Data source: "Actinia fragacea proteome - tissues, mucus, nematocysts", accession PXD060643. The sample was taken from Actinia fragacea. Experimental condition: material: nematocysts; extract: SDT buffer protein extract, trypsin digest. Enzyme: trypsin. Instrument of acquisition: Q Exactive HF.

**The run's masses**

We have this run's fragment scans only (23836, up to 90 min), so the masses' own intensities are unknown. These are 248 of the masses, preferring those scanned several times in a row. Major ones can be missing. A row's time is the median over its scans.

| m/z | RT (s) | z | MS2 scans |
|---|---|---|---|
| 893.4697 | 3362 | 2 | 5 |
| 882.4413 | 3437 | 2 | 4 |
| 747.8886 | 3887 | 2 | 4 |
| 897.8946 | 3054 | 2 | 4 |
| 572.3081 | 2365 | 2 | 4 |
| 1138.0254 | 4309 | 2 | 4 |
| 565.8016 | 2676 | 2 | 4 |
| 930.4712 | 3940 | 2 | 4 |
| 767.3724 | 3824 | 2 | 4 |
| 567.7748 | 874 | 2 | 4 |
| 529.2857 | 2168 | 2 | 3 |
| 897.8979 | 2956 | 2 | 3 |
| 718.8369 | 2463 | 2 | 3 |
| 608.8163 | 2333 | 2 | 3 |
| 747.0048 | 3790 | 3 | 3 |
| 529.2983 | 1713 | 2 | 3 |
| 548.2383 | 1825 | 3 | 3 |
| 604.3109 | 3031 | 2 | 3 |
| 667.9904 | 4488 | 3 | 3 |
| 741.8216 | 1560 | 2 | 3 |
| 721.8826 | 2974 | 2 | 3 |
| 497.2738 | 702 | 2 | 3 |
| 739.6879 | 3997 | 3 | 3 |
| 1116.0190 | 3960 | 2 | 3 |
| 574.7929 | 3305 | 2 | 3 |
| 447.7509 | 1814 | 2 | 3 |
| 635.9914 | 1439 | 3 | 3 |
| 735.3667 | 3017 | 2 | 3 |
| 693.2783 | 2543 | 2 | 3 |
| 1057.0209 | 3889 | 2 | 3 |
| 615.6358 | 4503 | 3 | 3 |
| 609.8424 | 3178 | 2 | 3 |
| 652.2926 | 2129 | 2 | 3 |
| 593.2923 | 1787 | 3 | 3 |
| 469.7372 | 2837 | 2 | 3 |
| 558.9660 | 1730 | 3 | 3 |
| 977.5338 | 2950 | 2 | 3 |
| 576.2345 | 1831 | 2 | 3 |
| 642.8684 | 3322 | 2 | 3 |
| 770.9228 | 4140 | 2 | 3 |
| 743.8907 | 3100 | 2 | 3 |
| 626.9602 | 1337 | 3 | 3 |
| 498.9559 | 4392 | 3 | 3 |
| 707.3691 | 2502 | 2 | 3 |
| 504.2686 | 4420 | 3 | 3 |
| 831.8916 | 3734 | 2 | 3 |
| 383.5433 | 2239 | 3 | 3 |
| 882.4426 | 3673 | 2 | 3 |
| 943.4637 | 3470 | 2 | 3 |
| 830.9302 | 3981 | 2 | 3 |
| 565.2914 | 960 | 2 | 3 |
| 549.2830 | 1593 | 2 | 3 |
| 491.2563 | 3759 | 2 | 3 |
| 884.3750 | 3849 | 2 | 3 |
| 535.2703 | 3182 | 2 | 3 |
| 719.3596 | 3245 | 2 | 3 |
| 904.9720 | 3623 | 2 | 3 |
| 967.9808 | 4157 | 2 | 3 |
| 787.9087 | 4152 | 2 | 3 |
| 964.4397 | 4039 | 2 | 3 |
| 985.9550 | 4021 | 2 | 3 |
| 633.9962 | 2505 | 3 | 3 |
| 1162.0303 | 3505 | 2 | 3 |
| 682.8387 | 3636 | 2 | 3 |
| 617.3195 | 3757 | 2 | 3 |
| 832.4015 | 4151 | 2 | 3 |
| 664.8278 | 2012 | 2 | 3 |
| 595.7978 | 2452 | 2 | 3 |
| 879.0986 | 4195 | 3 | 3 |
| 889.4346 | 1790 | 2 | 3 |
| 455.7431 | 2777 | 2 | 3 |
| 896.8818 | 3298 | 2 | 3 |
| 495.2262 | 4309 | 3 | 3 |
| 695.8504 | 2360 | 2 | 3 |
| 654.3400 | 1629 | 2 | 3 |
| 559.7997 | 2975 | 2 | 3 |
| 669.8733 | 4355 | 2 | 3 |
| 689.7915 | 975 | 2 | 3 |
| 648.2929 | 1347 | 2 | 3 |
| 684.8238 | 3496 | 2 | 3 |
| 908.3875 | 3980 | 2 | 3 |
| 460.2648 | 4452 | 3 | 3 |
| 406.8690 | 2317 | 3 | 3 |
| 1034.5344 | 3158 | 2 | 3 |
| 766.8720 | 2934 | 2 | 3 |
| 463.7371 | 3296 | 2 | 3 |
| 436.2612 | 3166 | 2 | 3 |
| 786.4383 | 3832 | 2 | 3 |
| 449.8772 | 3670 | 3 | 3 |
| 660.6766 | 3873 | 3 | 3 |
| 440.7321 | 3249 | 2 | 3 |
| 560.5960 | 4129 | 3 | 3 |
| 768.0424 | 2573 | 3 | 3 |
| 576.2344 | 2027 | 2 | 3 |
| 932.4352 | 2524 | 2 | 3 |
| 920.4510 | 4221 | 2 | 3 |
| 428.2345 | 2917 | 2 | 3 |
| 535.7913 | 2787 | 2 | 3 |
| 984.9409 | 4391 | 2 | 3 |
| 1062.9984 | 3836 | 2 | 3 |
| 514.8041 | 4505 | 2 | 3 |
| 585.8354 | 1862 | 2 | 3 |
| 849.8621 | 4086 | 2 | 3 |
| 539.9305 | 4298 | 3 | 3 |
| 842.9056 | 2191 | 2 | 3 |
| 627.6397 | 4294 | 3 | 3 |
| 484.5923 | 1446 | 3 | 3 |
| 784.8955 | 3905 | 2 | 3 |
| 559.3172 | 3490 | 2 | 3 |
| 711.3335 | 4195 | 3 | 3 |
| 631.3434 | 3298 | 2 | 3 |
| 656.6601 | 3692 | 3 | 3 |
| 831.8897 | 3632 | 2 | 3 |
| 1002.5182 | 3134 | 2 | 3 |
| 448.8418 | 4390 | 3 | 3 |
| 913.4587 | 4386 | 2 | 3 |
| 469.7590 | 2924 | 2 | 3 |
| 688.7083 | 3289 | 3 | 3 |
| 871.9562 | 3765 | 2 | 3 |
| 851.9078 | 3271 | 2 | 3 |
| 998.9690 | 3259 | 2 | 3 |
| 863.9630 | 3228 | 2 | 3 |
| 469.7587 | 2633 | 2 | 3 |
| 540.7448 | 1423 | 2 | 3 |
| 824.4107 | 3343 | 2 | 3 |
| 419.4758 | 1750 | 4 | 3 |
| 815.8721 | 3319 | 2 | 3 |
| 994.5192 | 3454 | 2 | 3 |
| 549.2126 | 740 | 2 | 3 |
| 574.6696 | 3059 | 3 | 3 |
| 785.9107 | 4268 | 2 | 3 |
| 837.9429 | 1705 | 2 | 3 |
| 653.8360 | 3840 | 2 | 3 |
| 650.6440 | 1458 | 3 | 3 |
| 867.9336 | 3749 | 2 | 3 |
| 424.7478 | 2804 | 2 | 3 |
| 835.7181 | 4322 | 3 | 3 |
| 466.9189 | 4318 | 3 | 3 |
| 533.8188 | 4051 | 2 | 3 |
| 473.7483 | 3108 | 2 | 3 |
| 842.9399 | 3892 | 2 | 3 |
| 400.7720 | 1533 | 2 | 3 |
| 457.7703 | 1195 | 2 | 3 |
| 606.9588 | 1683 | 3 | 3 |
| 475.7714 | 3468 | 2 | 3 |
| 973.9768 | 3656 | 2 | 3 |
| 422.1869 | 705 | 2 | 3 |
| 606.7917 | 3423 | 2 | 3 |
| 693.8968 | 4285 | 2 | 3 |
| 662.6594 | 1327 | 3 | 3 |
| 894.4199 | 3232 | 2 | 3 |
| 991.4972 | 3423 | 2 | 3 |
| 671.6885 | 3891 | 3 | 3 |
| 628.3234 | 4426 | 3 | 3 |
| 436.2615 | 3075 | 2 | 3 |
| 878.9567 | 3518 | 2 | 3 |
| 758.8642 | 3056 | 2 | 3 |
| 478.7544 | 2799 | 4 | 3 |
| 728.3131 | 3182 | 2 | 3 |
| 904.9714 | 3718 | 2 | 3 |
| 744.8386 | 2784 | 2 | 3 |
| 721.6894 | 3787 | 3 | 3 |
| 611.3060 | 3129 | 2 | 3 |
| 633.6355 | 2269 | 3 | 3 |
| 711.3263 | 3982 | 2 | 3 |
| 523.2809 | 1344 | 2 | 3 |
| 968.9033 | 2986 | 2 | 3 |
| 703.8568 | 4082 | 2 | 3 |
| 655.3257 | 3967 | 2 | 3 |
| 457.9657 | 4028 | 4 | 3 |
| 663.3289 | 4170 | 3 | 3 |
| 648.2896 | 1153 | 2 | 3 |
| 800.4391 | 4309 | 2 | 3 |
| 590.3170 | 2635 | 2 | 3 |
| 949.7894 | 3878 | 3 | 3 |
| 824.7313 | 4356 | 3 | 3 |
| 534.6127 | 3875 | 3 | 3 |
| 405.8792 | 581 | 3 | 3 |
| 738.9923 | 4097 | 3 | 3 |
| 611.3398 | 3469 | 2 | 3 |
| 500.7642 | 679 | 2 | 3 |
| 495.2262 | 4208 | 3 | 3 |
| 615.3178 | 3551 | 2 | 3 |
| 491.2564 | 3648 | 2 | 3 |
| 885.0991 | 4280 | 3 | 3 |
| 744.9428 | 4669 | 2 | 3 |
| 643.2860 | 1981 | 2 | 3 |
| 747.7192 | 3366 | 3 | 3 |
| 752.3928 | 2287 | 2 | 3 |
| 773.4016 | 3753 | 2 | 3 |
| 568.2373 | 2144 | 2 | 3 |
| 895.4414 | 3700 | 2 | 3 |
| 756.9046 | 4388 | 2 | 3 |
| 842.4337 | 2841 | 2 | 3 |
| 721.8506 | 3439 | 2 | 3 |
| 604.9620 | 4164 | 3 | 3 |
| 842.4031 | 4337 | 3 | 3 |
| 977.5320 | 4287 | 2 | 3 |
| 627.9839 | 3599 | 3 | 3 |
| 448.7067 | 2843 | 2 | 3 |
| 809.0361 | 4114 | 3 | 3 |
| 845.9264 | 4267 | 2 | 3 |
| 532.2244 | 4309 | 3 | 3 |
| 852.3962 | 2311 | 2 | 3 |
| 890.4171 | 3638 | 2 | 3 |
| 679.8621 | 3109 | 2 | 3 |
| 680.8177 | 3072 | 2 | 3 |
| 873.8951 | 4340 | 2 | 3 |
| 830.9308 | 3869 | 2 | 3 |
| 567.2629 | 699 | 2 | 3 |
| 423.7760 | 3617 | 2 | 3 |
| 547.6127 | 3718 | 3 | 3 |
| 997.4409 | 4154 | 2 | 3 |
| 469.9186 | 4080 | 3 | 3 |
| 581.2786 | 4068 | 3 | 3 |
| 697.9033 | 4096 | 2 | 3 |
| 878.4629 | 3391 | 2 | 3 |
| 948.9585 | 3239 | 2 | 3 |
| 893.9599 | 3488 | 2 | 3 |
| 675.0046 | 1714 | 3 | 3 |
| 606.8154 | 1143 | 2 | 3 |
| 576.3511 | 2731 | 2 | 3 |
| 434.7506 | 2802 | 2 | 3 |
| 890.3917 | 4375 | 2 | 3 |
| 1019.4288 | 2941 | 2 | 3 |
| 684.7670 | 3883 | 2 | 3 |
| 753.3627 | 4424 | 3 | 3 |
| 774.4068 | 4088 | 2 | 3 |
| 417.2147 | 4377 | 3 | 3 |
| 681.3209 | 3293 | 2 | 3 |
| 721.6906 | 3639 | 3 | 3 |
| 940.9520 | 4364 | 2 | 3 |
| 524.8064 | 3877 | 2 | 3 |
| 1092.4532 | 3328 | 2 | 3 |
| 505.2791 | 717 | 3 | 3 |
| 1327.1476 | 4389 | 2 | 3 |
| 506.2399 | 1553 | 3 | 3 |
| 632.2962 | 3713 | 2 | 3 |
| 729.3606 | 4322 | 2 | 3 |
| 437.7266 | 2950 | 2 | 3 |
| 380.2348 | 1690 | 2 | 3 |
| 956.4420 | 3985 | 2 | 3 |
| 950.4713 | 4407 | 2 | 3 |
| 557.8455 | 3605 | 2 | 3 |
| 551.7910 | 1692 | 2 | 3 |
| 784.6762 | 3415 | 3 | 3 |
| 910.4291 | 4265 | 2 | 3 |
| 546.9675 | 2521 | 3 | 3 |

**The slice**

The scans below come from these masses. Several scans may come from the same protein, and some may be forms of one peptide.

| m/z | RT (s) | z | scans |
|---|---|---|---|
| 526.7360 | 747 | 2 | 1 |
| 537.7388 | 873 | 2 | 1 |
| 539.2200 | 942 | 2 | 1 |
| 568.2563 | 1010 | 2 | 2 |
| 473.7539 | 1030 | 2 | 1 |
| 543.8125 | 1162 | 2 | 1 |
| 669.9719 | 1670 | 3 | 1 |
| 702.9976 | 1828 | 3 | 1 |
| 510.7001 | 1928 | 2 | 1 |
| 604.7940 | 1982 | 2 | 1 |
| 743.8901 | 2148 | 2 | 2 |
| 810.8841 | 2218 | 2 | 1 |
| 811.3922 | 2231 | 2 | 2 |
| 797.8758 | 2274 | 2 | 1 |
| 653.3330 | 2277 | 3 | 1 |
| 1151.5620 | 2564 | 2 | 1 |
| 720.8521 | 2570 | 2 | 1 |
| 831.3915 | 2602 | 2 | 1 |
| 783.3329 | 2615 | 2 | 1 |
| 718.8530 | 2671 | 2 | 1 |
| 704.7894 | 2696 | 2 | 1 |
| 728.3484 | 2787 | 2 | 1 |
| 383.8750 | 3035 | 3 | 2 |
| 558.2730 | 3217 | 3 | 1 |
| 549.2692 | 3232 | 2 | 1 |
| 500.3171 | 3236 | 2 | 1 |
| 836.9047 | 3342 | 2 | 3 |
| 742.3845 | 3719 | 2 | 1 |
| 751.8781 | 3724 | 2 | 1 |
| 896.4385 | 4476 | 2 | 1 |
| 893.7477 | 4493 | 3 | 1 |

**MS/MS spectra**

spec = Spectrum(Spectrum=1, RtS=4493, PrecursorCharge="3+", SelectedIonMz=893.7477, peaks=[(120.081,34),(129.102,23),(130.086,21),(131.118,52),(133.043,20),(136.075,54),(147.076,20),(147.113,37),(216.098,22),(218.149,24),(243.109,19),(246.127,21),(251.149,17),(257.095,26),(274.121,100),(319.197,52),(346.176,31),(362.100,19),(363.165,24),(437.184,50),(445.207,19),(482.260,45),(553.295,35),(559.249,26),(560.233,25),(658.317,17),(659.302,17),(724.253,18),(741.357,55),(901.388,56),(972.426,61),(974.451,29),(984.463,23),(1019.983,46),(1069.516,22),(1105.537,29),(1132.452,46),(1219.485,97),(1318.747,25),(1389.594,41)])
Assigned peaks:
120.081 imm. F
129.102 y1-H2O
130.086 y1-NH3
133.043 imm. C(cam)
136.075 imm. Y
147.113 y1
216.098 b2
218.149 y2
243.109 GQG internal
319.197 y3
363.165 b3
445.207 b4-NH3
482.260 y4
553.295 y5
559.249 b5-H2O
560.233 b5-NH3
658.317 b6-H2O
659.302 b6-NH3
741.357 y7
901.388 y8
972.426 y9
974.451 b10-H2O
1132.452 y10
1219.485 y11
1389.594 y13
Top hit: QSFVDVATGSLGQGLSC(cam)AC(cam)GMAYTAK (0.99)

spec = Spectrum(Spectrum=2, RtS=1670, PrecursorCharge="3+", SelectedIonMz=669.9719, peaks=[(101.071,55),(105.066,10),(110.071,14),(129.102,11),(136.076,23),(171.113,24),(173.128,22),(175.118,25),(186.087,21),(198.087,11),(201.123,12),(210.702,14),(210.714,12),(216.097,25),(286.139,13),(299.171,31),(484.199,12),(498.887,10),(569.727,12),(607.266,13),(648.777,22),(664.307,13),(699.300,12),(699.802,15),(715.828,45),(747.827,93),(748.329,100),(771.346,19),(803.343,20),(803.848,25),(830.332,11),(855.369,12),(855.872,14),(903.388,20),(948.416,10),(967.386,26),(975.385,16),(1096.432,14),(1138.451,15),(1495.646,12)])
Assigned peaks:
101.071 imm. Q
110.071 imm. H
136.076 imm. Y
171.113 b2
175.118 y1
286.139 PTS internal
299.171 b3
484.199 y7^2
648.777 y10^2
699.300 y11^2
699.802 y11^2+i
715.828 y12-CH4SO^2
747.827 y12^2
748.329 y12^2+i
803.343 y13-NH3^2
803.848 y13-NH3^2+i
830.332 y6
855.369 y14^2
855.872 y14^2+i
903.388 y7-CH4SO
967.386 y7
1096.432 y8
Top hit: LGQSQPTSLEHDM(ox)ETYR (0.99)

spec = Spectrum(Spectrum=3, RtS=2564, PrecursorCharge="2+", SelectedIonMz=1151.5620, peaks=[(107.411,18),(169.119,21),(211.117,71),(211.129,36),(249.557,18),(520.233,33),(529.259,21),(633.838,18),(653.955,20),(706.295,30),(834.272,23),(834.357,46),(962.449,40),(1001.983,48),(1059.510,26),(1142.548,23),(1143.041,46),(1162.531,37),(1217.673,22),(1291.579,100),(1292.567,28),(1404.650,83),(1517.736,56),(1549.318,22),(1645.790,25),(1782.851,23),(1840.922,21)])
Assigned peaks:
520.233 y4
529.259 b5
706.295 y6
834.357 y7
962.449 y8
1001.983 y17^2
1059.510 y18^2
1142.548 parent-H2O^2
1143.041 parent-NH3^2
1162.531 y10
1291.579 y11
1404.650 y12
1517.736 y13
1645.790 y14
Top hit: LADTQQQLIEAEKQADESER (0.99)

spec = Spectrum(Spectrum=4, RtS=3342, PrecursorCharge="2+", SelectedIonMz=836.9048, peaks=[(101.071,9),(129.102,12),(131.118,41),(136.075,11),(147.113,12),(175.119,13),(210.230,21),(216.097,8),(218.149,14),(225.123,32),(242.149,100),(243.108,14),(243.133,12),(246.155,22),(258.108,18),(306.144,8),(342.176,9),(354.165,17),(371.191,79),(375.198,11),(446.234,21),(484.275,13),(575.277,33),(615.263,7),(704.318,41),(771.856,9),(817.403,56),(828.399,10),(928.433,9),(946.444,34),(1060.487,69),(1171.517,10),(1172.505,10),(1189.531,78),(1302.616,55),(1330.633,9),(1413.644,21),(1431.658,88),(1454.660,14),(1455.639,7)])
Assigned peaks:
101.071 imm. Q
175.119 y1
225.123 b2-NH3
242.149 b2
243.133 EL internal
246.155 y2
258.108 QE internal
354.165 b3-NH3
371.191 b3
375.198 y3
446.234 y4
484.275 b4
575.277 y5
704.318 y6
817.403 y7
928.433 y8-H2O
946.444 y8
1060.487 y9
1171.517 y10-H2O
1172.505 y10-NH3
1189.531 y10
1302.616 y11
1413.644 y12-H2O
1431.658 y12
Top hit: LQELENELEEAEAR (0.99)

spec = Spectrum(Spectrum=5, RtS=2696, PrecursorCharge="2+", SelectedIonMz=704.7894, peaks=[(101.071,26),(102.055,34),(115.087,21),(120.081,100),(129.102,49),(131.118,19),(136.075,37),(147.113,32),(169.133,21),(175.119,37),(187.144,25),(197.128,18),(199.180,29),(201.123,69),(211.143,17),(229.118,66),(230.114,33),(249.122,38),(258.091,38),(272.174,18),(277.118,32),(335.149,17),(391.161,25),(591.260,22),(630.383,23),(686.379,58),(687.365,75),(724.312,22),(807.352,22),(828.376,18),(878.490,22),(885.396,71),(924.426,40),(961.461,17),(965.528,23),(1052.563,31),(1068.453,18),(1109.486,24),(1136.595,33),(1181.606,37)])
Assigned peaks:
102.055 imm. E
120.081 imm. F
175.119 y1
249.122 a2
277.118 b2
335.149 y2
391.161 b3
724.312 y5
807.352 y6-CH4SO
1068.453 y8-CH4SO
Top hit: FENFM(ox)ELM(ox)C(cam)R (0.99)
Likely interfering peptide: VEESSTFLVEAAK, charge 2, m/z 705.36; its peaks: y1 147.113, b2 229.118, y6 630.383, y9 965.528, y10 1052.563, y11 1181.606

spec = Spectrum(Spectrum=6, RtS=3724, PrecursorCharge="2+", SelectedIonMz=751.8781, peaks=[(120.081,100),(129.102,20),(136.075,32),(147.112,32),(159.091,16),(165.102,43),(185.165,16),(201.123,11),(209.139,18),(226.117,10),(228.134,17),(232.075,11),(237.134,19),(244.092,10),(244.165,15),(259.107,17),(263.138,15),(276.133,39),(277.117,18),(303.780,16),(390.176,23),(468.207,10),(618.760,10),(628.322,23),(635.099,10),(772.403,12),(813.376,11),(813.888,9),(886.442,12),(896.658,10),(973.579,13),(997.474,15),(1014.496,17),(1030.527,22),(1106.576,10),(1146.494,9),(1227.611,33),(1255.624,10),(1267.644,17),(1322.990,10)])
Assigned peaks:
120.081 imm. F
129.102 y1-H2O
147.112 y1
259.107 b2-NH3
276.133 b2
390.176 b3
772.403 y6
886.442 y7
997.474 y8-NH3
1014.496 y8
1227.611 y10
Top hit: FQNVQNMTFFVK (0.99)

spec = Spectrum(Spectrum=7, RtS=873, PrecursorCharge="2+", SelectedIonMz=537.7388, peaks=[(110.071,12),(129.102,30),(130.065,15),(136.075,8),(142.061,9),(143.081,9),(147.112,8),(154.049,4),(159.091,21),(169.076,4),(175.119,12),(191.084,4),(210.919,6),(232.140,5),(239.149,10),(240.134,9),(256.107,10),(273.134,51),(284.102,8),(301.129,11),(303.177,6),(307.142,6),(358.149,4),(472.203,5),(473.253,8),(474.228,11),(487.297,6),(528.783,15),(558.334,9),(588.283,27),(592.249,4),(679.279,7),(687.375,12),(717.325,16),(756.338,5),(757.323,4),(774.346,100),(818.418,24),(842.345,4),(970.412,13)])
Assigned peaks:
159.091 imm. W
175.119 y1
232.140 y2
273.134 a2
284.102 b2-NH3
301.129 b2
303.177 y3
358.149 b3
472.203 y9-NH3^2
588.283 y6
717.325 y7
756.338 y8-H2O
757.323 y8-NH3
774.346 y8
Top hit: NWGEGNNAGR (0.99)

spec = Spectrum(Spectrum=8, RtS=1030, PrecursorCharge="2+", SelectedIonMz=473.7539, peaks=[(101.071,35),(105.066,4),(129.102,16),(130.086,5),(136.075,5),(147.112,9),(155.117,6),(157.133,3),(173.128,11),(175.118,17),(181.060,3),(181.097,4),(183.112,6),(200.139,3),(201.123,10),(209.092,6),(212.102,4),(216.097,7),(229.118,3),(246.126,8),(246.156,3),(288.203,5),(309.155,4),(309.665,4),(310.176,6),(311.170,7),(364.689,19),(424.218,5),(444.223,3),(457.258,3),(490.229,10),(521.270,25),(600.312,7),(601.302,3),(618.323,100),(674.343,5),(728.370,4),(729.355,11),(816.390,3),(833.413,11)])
Assigned peaks:
101.071 imm. Q
129.102 y1-H2O
130.086 y1-NH3
136.075 imm. Y
147.112 y1
173.128 a2
183.112 b2-H2O
201.123 b2
212.102 PN internal
216.097 SQ internal
309.155 PPN internal
309.665 y5^2
310.176 y2
311.170 b3-H2O
424.218 y3
521.270 y4
601.302 y5-NH3
618.323 y5
729.355 y6-NH3
816.390 y7-NH3
833.413 y7
Top hit: LSQPPNYK (0.99)

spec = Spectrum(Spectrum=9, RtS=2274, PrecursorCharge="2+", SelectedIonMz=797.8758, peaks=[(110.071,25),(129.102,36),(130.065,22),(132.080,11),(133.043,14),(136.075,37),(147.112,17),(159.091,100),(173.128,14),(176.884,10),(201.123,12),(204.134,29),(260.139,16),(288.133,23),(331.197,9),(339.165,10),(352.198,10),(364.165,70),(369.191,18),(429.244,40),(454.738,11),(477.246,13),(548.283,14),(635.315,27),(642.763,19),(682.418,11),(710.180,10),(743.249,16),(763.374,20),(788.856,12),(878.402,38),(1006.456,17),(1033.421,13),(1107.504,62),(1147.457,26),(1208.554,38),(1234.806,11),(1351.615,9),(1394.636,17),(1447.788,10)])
Assigned peaks:
129.102 y1-H2O
133.043 imm. C(cam)
147.112 y1
159.091 imm. W
173.128 a2
201.123 b2
204.134 y2
260.139 TW-CO internal
288.133 TW internal
364.165 y3
369.191 b3-H2O
477.246 y4
548.283 y5
635.315 y6
763.374 y7
878.402 y8
1006.456 y9
1107.504 y10
1208.554 y11
1394.636 y12
Top hit: VTWTTQDQSAIC(cam)GK (0.90)

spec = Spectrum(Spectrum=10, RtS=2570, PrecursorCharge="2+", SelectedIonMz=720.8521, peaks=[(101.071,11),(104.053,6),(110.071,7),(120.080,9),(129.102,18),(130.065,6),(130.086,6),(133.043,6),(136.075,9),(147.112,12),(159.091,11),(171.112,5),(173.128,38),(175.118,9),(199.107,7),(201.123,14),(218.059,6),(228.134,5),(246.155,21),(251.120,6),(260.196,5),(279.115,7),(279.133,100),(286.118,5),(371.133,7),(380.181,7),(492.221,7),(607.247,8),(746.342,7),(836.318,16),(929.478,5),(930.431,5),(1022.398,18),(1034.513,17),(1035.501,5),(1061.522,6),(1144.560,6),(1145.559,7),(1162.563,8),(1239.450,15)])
Assigned peaks: no ion series assigned
Top hit: unknown

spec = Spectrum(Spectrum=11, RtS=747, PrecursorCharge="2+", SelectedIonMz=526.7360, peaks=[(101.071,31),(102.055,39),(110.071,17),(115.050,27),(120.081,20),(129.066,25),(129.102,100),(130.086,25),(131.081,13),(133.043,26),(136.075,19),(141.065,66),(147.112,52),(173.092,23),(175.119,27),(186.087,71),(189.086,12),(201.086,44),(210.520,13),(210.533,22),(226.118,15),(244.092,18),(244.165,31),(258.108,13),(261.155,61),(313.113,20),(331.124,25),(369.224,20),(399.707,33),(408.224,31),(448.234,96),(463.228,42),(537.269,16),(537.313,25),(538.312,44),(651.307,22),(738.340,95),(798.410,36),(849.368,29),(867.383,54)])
Assigned peaks:
102.055 imm. E
115.050 b2
120.081 imm. F
129.102 y1-H2O
130.086 y1-NH3
147.112 y1
186.087 b3
258.108 GAE internal
261.155 y2
313.113 ESN-H2O internal
331.124 ESN internal
408.224 y3
537.269 y4
651.307 y5
738.340 y6
849.368 y7-H2O
867.383 y7
Top hit: GGAESNEFNK (0.99)

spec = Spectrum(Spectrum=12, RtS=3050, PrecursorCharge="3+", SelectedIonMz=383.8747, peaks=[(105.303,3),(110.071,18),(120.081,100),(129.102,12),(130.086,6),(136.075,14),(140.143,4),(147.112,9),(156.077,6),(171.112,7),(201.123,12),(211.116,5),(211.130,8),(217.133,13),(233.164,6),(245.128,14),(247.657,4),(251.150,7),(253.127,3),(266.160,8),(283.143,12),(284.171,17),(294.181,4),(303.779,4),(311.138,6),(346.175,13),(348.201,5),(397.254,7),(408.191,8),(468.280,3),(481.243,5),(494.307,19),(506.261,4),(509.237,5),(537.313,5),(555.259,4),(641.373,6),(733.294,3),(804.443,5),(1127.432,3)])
Assigned peaks:
110.071 imm. H
120.081 imm. F
129.102 y1-H2O
130.086 y1-NH3
136.075 imm. Y
147.112 y1
171.112 a2
217.133 PF-CO internal
245.128 PF internal
247.657 y4^2
251.150 LH internal
266.160 y2-H2O
283.143 FY-CO internal
284.171 y2
311.138 FY internal
346.175 b3
348.201 PLH internal
397.254 y3
408.191 PFY internal
481.243 a4
494.307 y4
509.237 b4
555.259 PFYF internal
641.373 y5
804.443 y6
Top hit: TPFYFPLHK (0.99)

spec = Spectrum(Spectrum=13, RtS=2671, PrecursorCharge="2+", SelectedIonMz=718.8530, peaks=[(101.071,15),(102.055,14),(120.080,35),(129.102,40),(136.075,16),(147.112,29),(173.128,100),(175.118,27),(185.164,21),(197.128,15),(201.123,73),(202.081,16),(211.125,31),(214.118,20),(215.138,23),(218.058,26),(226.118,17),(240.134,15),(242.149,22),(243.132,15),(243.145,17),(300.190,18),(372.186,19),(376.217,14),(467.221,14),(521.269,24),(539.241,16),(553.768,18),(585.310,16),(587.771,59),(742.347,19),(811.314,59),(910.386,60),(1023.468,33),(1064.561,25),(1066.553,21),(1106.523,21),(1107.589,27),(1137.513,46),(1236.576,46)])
Assigned peaks:
102.055 imm. E
136.075 imm. Y
173.128 a2
175.118 y1
201.123 b2
214.118 VN internal
300.190 b3
467.221 y3
811.314 y6
910.386 y7
1023.468 y8
1137.513 y9
1236.576 y10
Top hit: TVVNLVNDDEYR (0.99)

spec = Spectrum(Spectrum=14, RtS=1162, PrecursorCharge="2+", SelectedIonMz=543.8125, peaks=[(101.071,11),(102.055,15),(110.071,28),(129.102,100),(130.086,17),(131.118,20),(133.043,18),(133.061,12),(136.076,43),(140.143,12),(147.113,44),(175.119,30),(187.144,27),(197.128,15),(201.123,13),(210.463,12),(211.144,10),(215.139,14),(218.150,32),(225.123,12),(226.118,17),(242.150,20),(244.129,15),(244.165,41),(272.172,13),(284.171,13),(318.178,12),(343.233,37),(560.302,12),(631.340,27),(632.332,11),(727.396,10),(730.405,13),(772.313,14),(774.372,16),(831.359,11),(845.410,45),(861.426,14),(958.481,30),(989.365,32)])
Assigned peaks:
129.102 y1-H2O
130.086 y1-NH3
147.113 y1
201.123 y2-NH3
218.150 y2
226.118 b2-H2O
242.150 VAA internal
244.129 b2
560.302 y6
631.340 y7
730.405 y8
Top hit: KDLVAAGVDAK (0.99)

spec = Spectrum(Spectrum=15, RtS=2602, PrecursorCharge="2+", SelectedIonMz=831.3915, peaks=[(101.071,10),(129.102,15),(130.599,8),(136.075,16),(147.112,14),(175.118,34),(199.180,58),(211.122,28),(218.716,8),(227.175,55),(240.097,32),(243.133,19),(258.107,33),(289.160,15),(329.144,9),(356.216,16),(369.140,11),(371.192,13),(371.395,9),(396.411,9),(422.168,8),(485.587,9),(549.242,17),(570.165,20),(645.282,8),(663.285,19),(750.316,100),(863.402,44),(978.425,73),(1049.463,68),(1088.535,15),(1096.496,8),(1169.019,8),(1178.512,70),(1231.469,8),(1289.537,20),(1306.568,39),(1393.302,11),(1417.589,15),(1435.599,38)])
Assigned peaks:
101.071 imm. Q
175.118 y1
199.180 a2
227.175 b2
240.097 EQ-H2O internal
243.133 LE internal
258.107 EQ internal
289.160 y2
329.144 QEA internal
356.216 b3
371.192 LEQ internal
549.242 y4
663.285 y5
750.316 y6
863.402 y7
978.425 y8
1049.463 y9
1178.512 y10
1289.537 y11-NH3
1306.568 y11
1417.589 y12-H2O
1435.599 y12
Top hit: ILEQEADISNMENR (0.99)

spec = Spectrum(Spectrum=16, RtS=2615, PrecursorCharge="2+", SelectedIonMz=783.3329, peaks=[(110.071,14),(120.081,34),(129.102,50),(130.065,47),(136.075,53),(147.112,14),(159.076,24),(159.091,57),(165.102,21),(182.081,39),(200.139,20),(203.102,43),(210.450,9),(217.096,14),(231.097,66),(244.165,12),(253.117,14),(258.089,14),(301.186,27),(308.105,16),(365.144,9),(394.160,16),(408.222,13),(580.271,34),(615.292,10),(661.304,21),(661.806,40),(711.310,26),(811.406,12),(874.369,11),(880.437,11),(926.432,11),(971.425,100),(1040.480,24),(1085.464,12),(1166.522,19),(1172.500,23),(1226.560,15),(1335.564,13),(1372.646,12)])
Assigned peaks:
120.081 imm. F
129.102 y1-H2O
136.075 imm. Y
147.112 y1
203.102 a2
231.097 b2
365.144 YSN internal
394.160 b3
408.222 y3
580.271 y5
711.310 y6
874.369 y7
971.425 y8
1085.464 y9
1172.500 y10
1335.564 y11
Top hit: TEYSNPYMGDNFK (0.99)

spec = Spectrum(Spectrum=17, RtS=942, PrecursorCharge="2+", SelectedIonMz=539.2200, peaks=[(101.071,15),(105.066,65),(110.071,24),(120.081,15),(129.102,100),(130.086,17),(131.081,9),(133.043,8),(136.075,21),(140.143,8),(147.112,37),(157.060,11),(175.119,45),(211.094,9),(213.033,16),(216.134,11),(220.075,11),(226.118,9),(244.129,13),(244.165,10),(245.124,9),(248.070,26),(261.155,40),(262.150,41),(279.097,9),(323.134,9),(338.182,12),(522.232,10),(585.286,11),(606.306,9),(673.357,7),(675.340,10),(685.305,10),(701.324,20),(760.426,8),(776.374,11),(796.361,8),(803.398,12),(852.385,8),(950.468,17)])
Assigned peaks: no ion series assigned
Top hit: no confident match

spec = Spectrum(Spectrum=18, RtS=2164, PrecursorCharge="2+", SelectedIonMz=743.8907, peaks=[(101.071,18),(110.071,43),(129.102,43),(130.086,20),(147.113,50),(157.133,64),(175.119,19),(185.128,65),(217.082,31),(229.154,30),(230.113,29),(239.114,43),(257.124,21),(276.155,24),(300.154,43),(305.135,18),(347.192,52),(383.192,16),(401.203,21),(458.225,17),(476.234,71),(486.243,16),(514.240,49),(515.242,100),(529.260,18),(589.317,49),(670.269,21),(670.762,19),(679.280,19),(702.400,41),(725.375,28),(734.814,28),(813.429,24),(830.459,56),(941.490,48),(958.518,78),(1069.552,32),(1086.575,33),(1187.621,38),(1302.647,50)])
Against scan 3, the neutral mass is about 815.34 Da lighter. Recurring here: scan 3's b5. Moved by the same mass: that scan's y8 to 147.113 (y1 here), y10 to 347.192 (y3 here), y11 to 476.234 (y4 here), y12 to 589.317 (y5 here), y13 to 702.400 (y6 here).
Assigned peaks:
101.071 imm. Q
129.102 y1-H2O
130.086 y1-NH3
147.113 y1
157.133 a2
185.128 b2
217.082 DT internal
230.113 TQ internal
257.124 QQ internal
276.155 y2
300.154 b3
347.192 y3
383.192 b4-H2O
401.203 b4
458.225 y4-H2O
476.234 y4
529.260 b5
589.317 y5
702.400 y6
813.429 y7-NH3
830.459 y7
941.490 y8-NH3
958.518 y8
1069.552 y9-NH3
1086.575 y9
1187.621 y10
1302.647 y11
Top hit: LADTQQQLIEAEK (0.99)

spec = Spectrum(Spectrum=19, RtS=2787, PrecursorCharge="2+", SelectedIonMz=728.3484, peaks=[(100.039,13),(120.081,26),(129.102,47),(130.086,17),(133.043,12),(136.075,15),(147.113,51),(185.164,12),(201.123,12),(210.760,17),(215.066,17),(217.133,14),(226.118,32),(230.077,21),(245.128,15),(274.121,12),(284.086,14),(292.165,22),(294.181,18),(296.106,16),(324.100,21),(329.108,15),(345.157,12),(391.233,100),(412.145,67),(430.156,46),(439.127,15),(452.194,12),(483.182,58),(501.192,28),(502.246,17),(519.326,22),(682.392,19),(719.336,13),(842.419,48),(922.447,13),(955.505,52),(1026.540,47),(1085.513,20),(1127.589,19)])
Assigned peaks:
100.039 b1
120.081 imm. F
129.102 y1-H2O
130.086 y1-NH3
133.043 imm. C(cam)
136.075 imm. Y
147.113 y1
215.066 b2
217.133 PF-CO internal
230.077 DN internal
245.128 PF internal
274.121 LC(cam) internal
292.165 YK internal
294.181 y2
296.106 C(cam)Y-CO internal
324.100 C(cam)Y internal
329.108 b3
345.157 ALC(cam) internal
391.233 y3
412.145 b4-H2O
430.156 b4
452.194 C(cam)YK internal
483.182 b5-H2O
501.192 b5
519.326 y4
682.392 y5
842.419 y6
955.505 y7
1026.540 y8
1127.589 y9
Top hit: (ac)-GDNTALC(cam)YKPFK (0.99)

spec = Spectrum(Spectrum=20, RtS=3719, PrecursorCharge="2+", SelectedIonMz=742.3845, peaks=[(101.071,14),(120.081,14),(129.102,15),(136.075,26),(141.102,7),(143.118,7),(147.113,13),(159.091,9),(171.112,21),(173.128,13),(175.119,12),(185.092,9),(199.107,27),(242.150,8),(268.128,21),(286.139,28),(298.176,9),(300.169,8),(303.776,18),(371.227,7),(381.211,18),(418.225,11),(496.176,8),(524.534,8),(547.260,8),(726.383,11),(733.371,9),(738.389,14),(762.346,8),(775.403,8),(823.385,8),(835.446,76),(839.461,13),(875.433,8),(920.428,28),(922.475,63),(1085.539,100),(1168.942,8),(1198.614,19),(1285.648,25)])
Assigned peaks:
120.081 imm. F
136.075 imm. Y
171.112 a2
175.119 y1
185.092 PS internal
199.107 b2
268.128 b3-H2O
286.139 b3
298.176 PSI internal
381.211 b4-H2O
418.225 y7^2
733.371 parent-H2O^2
738.389 y6
835.446 y7
922.475 y8
1085.539 y9
1198.614 y10
1285.648 y11
Top hit: TPSIYSPPFYVGR (0.99)

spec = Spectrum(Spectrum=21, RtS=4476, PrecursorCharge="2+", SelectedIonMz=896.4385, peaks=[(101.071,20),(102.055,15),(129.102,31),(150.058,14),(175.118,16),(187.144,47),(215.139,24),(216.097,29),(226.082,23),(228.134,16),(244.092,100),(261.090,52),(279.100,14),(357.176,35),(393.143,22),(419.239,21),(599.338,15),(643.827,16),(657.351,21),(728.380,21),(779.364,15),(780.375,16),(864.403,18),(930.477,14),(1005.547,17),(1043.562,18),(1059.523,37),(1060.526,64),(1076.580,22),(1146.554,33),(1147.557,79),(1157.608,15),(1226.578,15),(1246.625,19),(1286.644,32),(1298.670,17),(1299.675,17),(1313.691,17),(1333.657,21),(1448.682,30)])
Assigned peaks:
102.055 imm. E
150.058 y1
261.090 y2-H2O
279.100 y2
357.176 LNE internal
393.143 y3
599.338 b5
643.827 b11^2
728.380 b6
930.477 b8
1043.562 b9
1157.608 b10
1286.644 b11
Top hit: VKEELETTLNELNEM (0.99)

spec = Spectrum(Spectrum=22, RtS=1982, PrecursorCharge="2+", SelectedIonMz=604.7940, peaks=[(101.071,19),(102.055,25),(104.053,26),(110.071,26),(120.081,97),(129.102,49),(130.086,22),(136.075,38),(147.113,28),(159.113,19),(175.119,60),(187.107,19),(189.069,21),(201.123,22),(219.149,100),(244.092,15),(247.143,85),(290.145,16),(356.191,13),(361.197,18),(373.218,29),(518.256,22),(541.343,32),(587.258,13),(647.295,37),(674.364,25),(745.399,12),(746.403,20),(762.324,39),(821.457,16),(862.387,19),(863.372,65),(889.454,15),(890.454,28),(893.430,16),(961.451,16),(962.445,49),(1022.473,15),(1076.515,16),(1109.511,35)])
Assigned peaks:
101.071 imm. Q
102.055 imm. E
120.081 imm. F
129.102 y1-H2O
130.086 y1-NH3
147.113 y1
159.113 a2
187.107 b2
356.191 LNQ internal
893.430 y7
1022.473 y8
1109.511 y9
Top hit: VSEDLNQEFK (0.90)

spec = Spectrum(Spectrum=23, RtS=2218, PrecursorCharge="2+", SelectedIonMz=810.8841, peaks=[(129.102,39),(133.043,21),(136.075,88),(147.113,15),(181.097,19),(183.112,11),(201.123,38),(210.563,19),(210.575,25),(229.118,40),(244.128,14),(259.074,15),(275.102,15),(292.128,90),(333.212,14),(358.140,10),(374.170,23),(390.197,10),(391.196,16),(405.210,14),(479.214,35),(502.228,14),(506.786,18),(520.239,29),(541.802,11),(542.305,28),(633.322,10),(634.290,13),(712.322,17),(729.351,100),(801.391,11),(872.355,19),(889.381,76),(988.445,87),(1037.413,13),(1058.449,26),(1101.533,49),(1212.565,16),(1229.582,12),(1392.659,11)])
Assigned peaks:
129.102 y1-H2O
133.043 imm. C(cam)
136.075 imm. Y
147.113 y1
201.123 a2
229.118 b2
244.128 y2-NH3
292.128 YQ internal
374.170 b3-H2O
390.197 y3
391.196 VYQ internal
405.210 YQI internal
502.228 b4-H2O
520.239 b4
633.322 b5
712.322 y6-NH3
729.351 y6
872.355 y7-NH3
889.381 y7
988.445 y8
1101.533 y9
1212.565 y10-NH3
1229.582 y10
1392.659 y11
Top hit: EVYQIVC(cam)PNQENK (0.90)

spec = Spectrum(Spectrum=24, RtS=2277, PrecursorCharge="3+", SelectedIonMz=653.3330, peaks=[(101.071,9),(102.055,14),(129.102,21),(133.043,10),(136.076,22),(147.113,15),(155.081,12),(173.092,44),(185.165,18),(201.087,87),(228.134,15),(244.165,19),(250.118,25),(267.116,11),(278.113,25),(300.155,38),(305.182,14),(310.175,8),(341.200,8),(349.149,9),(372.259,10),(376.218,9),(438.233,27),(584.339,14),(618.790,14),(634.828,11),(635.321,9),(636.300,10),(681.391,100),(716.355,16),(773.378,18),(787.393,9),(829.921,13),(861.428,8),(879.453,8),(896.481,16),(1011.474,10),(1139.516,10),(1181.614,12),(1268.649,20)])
Assigned peaks: no ion series assigned
Top hit: unknown

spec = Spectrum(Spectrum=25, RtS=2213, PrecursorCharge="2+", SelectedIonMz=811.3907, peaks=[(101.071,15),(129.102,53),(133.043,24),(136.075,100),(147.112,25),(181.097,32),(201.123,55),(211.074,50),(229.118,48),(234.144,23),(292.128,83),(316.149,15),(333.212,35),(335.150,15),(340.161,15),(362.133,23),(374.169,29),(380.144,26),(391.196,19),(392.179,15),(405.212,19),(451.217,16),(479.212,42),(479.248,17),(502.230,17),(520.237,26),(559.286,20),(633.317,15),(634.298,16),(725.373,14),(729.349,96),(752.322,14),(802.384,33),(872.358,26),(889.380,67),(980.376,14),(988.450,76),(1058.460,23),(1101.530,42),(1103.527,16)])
Assigned peaks:
101.071 imm. Q
129.102 y1-H2O
133.043 imm. C(cam)
136.075 imm. Y
147.112 y1
201.123 a2
229.118 b2
292.128 YQ internal
340.161 PNQ internal
374.169 b3-H2O
391.196 VYQ internal
392.179 b3
405.212 YQI internal
502.230 b4-H2O
520.237 b4
633.317 b5
729.349 y6
872.358 y7-NH3
889.380 y7
988.450 y8
1101.530 y9
Top hit: EVYQIVC(cam)PNQENK with an M+1 precursor (0.99)

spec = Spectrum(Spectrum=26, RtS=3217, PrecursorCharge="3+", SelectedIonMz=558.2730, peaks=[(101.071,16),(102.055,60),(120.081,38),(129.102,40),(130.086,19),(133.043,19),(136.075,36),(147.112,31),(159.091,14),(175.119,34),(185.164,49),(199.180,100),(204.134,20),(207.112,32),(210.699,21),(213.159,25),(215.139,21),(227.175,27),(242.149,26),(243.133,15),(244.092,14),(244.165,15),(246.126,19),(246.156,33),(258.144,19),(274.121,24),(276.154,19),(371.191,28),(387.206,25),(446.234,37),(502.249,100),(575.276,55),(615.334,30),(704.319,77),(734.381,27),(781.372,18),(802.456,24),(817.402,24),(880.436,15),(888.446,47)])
The same neutral mass as scan 4, at another charge, but 2 min earlier. The peaks in common include that scan's b2, b3, y1, y2, y4, y5, y6 and y7.
Assigned peaks:
101.071 imm. Q
102.055 imm. E
175.119 y1
242.149 b2
246.156 y2
371.191 b3
446.234 y4
575.276 y5
704.319 y6
817.402 y7
Top hit: LQELENELEEAEAR (0.99)

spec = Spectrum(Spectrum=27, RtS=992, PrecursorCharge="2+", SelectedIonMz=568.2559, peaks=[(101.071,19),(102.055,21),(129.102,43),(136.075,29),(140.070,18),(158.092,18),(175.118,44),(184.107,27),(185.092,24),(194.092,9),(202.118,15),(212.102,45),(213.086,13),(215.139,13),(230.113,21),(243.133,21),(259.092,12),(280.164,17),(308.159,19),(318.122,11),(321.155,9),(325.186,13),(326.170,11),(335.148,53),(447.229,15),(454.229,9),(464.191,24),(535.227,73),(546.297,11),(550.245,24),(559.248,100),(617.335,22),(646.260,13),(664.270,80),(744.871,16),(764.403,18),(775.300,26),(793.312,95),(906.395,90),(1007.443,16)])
Assigned peaks:
101.071 a1
102.055 imm. E
158.092 y1-NH3
175.118 y1
202.118 a2
212.102 b2-H2O
213.086 b2-NH3
215.139 TL internal
230.113 b2
243.133 LE internal
259.092 EE internal
318.122 y2-NH3
325.186 b3-H2O
326.170 b3-NH3
335.148 y2
454.229 b4-H2O
464.191 y3
535.227 y4
559.248 parent-H2O^2
646.260 y5-H2O
664.270 y5
775.300 y6-H2O
793.312 y6
906.395 y7
1007.443 y8
Top hit: QTLEEAEC(cam)R (0.99)

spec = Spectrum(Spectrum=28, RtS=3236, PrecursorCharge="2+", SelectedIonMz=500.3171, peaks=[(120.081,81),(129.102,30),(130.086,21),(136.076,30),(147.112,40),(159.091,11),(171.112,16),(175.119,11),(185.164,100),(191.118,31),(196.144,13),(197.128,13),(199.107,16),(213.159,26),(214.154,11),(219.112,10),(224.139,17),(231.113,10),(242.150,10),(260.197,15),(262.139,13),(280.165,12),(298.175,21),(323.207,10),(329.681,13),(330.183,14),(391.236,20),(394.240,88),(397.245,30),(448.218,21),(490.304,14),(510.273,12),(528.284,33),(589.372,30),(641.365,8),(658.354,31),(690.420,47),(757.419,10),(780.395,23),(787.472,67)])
Assigned peaks:
129.102 y1-H2O
130.086 y1-NH3
147.112 y1
171.112 PT-CO internal
185.164 a2
199.107 PT internal
213.159 b2
260.197 y2
280.165 PTV-H2O internal
298.175 PTV internal
330.183 VVM internal
391.236 y3
394.240 y7^2
397.245 PTVV internal
490.304 y4
528.284 PTVVM internal
589.372 y5
641.365 PTVVMI internal
690.420 y6
787.472 y7
Top hit: VLPTVVMIK (0.99)

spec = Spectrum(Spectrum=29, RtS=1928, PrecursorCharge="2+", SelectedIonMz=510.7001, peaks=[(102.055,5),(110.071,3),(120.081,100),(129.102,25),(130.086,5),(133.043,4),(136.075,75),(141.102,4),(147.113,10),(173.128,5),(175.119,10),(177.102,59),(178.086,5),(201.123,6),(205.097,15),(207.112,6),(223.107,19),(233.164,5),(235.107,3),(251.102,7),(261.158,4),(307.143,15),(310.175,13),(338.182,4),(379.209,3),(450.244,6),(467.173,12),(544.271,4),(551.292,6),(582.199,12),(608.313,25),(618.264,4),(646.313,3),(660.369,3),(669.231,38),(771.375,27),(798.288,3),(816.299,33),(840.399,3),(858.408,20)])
Assigned peaks:
120.081 imm. F
129.102 y1-H2O
130.086 y1-NH3
133.043 imm. C(cam)
147.113 y1
177.102 a2
205.097 b2
207.112 FS-CO internal
235.107 FS internal
307.143 y2
467.173 y3
582.199 y4
669.231 y5
798.288 y6-H2O
816.299 y6
Top hit: GFFSDC(cam)C(cam)K (0.99)

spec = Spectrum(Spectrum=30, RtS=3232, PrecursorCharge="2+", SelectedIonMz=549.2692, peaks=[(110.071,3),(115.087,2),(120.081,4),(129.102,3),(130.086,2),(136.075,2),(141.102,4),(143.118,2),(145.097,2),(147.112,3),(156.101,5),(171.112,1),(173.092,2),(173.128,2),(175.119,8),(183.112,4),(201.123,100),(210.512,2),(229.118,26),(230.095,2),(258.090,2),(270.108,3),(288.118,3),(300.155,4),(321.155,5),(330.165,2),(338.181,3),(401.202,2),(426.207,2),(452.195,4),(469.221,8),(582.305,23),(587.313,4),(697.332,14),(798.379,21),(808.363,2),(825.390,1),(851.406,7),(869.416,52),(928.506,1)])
Assigned peaks:
136.075 imm. Y
145.097 AT-CO internal
173.092 AT internal
175.119 y1
201.123 a2
229.118 b2
270.108 ATD-H2O internal
288.118 ATD internal
300.155 b3
321.155 y2-NH3
330.165 TDI internal
338.181 y2
401.202 b4
426.207 y7-H2O^2
452.195 y3-NH3
469.221 y3
582.305 y4
697.332 y5
798.379 y6
851.406 y7-H2O
869.416 y7
Top hit: DIATDIMYR (0.99)

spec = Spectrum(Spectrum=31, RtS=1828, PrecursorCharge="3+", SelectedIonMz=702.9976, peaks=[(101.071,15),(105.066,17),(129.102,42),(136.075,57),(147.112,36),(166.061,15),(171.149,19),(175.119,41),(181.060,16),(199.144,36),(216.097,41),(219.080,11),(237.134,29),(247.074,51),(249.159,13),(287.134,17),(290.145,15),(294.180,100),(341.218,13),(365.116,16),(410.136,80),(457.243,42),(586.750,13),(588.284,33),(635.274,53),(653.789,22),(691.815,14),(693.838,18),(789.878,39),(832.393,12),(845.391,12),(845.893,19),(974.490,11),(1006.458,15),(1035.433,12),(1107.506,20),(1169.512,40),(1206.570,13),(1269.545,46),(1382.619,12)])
Assigned peaks:
101.071 imm. Q
175.119 y1
216.097 b2
287.134 b3
586.750 y9^2
635.274 y10^2
691.815 y11^2
789.878 y13^2
1035.433 y8
1269.545 y10
1382.619 y11
Top hit: SQANQPVLPHC(cam)VSC(cam)EQPR (0.90)
Likely interfering peptide: VVVTSSC(cam)GIEPTR, charge 2, m/z 702.86; its peaks: b2 199.144, y7 832.393, y9 1006.458, y10 1107.506, y11 1206.570

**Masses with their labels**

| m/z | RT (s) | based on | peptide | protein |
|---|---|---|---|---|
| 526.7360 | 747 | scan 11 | GGAESNEFNK | Gelsolin-like protein 1 (A0A6P8I8P5) |
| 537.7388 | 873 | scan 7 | NWGEGNNAGR | Uncharacterized protein LOC116303204 (A0A6P8INV8) |
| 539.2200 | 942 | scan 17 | not assigned | - |
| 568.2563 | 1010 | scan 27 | QTLEEAEC(cam)R | Tropomyosin-like (A0A6P8IPS3) |
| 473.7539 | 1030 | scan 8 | LSQPPNYK | transketolase (A0A6P8IW28) |
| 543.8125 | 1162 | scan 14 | KDLVAAGVDAK | Uncharacterized protein LOC116290550 (A0A6P8HLB7) |
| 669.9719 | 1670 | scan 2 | LGQSQPTSLEHDM(ox)ETYR | transketolase (A0A6P8IW28) |
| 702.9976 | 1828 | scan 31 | SQANQPVLPHC(cam)VSC(cam)EQPR | a variant or close relative of E3 ubiquitin-protein ligase TRIM71-like (A0A6P8IS88) |
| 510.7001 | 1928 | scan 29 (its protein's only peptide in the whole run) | GFFSDC(cam)C(cam)K | Delta-actitoxin-Aeq2a-like (A0A6P8H9T6) (rests on one peptide) |
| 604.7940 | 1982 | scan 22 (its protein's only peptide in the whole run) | VSEDLNQEFK | Cullin-5 (A0A6P8ILE2) (rests on one peptide) |
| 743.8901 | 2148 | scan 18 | LADTQQQLIEAEK | Tropomyosin-like (A0A6P8IPS3) |
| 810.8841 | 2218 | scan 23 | EVYQIVC(cam)PNQENK | Sorting nexin-8-like (A0A6P8IL34) |
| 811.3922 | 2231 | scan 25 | EVYQIVC(cam)PNQENK with an M+1 precursor | Sorting nexin-8-like (A0A6P8IL34) |
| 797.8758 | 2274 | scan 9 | VTWTTQDQSAIC(cam)GK | Sodium/calcium exchanger 3-like (A0A6P8H4W5) |
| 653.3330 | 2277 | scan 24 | not assigned | - |
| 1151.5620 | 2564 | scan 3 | LADTQQQLIEAEKQADESER | Tropomyosin-like (A0A6P8IPS3) |
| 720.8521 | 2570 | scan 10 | not assigned | - |
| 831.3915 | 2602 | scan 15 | ILEQEADISNMENR | Sorting nexin-8-like (A0A6P8IL34) |
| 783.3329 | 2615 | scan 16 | TEYSNPYMGDNFK | Phosphatidylinositol transfer protein alpha isoform-like (A0A6P8HSI4) |
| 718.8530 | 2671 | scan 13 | TVVNLVNDDEYR | Sodium/calcium exchanger 3-like (A0A6P8H4W5) |
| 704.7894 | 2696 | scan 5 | FENFM(ox)ELM(ox)C(cam)R | Calmodulin-like protein 12 (A0A6P8IVY0) |
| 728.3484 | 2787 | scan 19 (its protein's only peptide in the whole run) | (ac)-GDNTALC(cam)YKPFK | Microtubule-associated proteins 1A/1B light chain 3C-like (A0A6P8IY99) (rests on one peptide) |
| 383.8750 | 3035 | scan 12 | TPFYFPLHK | Uncharacterized protein LOC116303204 (A0A6P8INV8) |
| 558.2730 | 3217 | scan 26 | LQELENELEEAEAR | Tropomyosin-like (A0A6P8IPS3) |
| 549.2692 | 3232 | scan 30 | DIATDIMYR | Uncharacterized protein LOC116290550 (A0A6P8HLB7) |
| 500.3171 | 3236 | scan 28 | VLPTVVMIK | Thioredoxin domain-containing protein 9 (A0A6P8ISI7) |
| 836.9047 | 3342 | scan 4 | LQELENELEEAEAR | Tropomyosin-like (A0A6P8IPS3) |
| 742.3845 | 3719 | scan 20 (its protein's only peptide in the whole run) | TPSIYSPPFYVGR | TNF receptor-associated factor 3-like (A0A6P8J6B2) (rests on one peptide) |
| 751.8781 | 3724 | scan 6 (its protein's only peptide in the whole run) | FQNVQNMTFFVK | Thioredoxin-like protein 1 (A0A6P8ING2) (rests on one peptide) |
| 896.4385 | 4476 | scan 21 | VKEELETTLNELNEM | Tropomyosin-like (A0A6P8IPS3) |
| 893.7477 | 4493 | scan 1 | QSFVDVATGSLGQGLSC(cam)AC(cam)GMAYTAK | transketolase (A0A6P8IW28) |

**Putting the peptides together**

- Scans 1, 2 and 8: 3 peptides of transketolase (LOC116305455, A0A6P8IW28, Actinia tenebrosa). These scans cover residues 116-141, 188-204 and 307-314 of its 625 residues.
- Scans 3, 4, 18, 21, 26 and 27: 5 peptides of Tropomyosin-like (LOC116303629, A0A6P8IPS3, Actinia tenebrosa). These scans cover residues 13-21, 64-83, 127-140 and 228-242 of its 242 residues.
- Scans 7 and 12: 2 peptides of Uncharacterized protein LOC116303204 (LOC116303204, A0A6P8INV8, Actinia tenebrosa). These scans cover residues 165-173 and 185-194 of its 205 residues.
- Scans 9 and 13: 2 peptides of Sodium/calcium exchanger 3-like (LOC116288705, A0A6P8H4W5, Actinia tenebrosa). These scans cover residues 492-505 and 560-571 of its 817 residues.
- Scans 14 and 30: 2 peptides of Uncharacterized protein LOC116290550 (LOC116290550, A0A6P8HLB7, Actinia tenebrosa). These scans cover residues 11-21 and 94-102 of its 171 residues.
- Scans 15, 23 and 25: 2 peptides of Sorting nexin-8-like (LOC116302372, A0A6P8IL34, Actinia tenebrosa). These scans cover residues 16-28 and 435-448 of its 517 residues.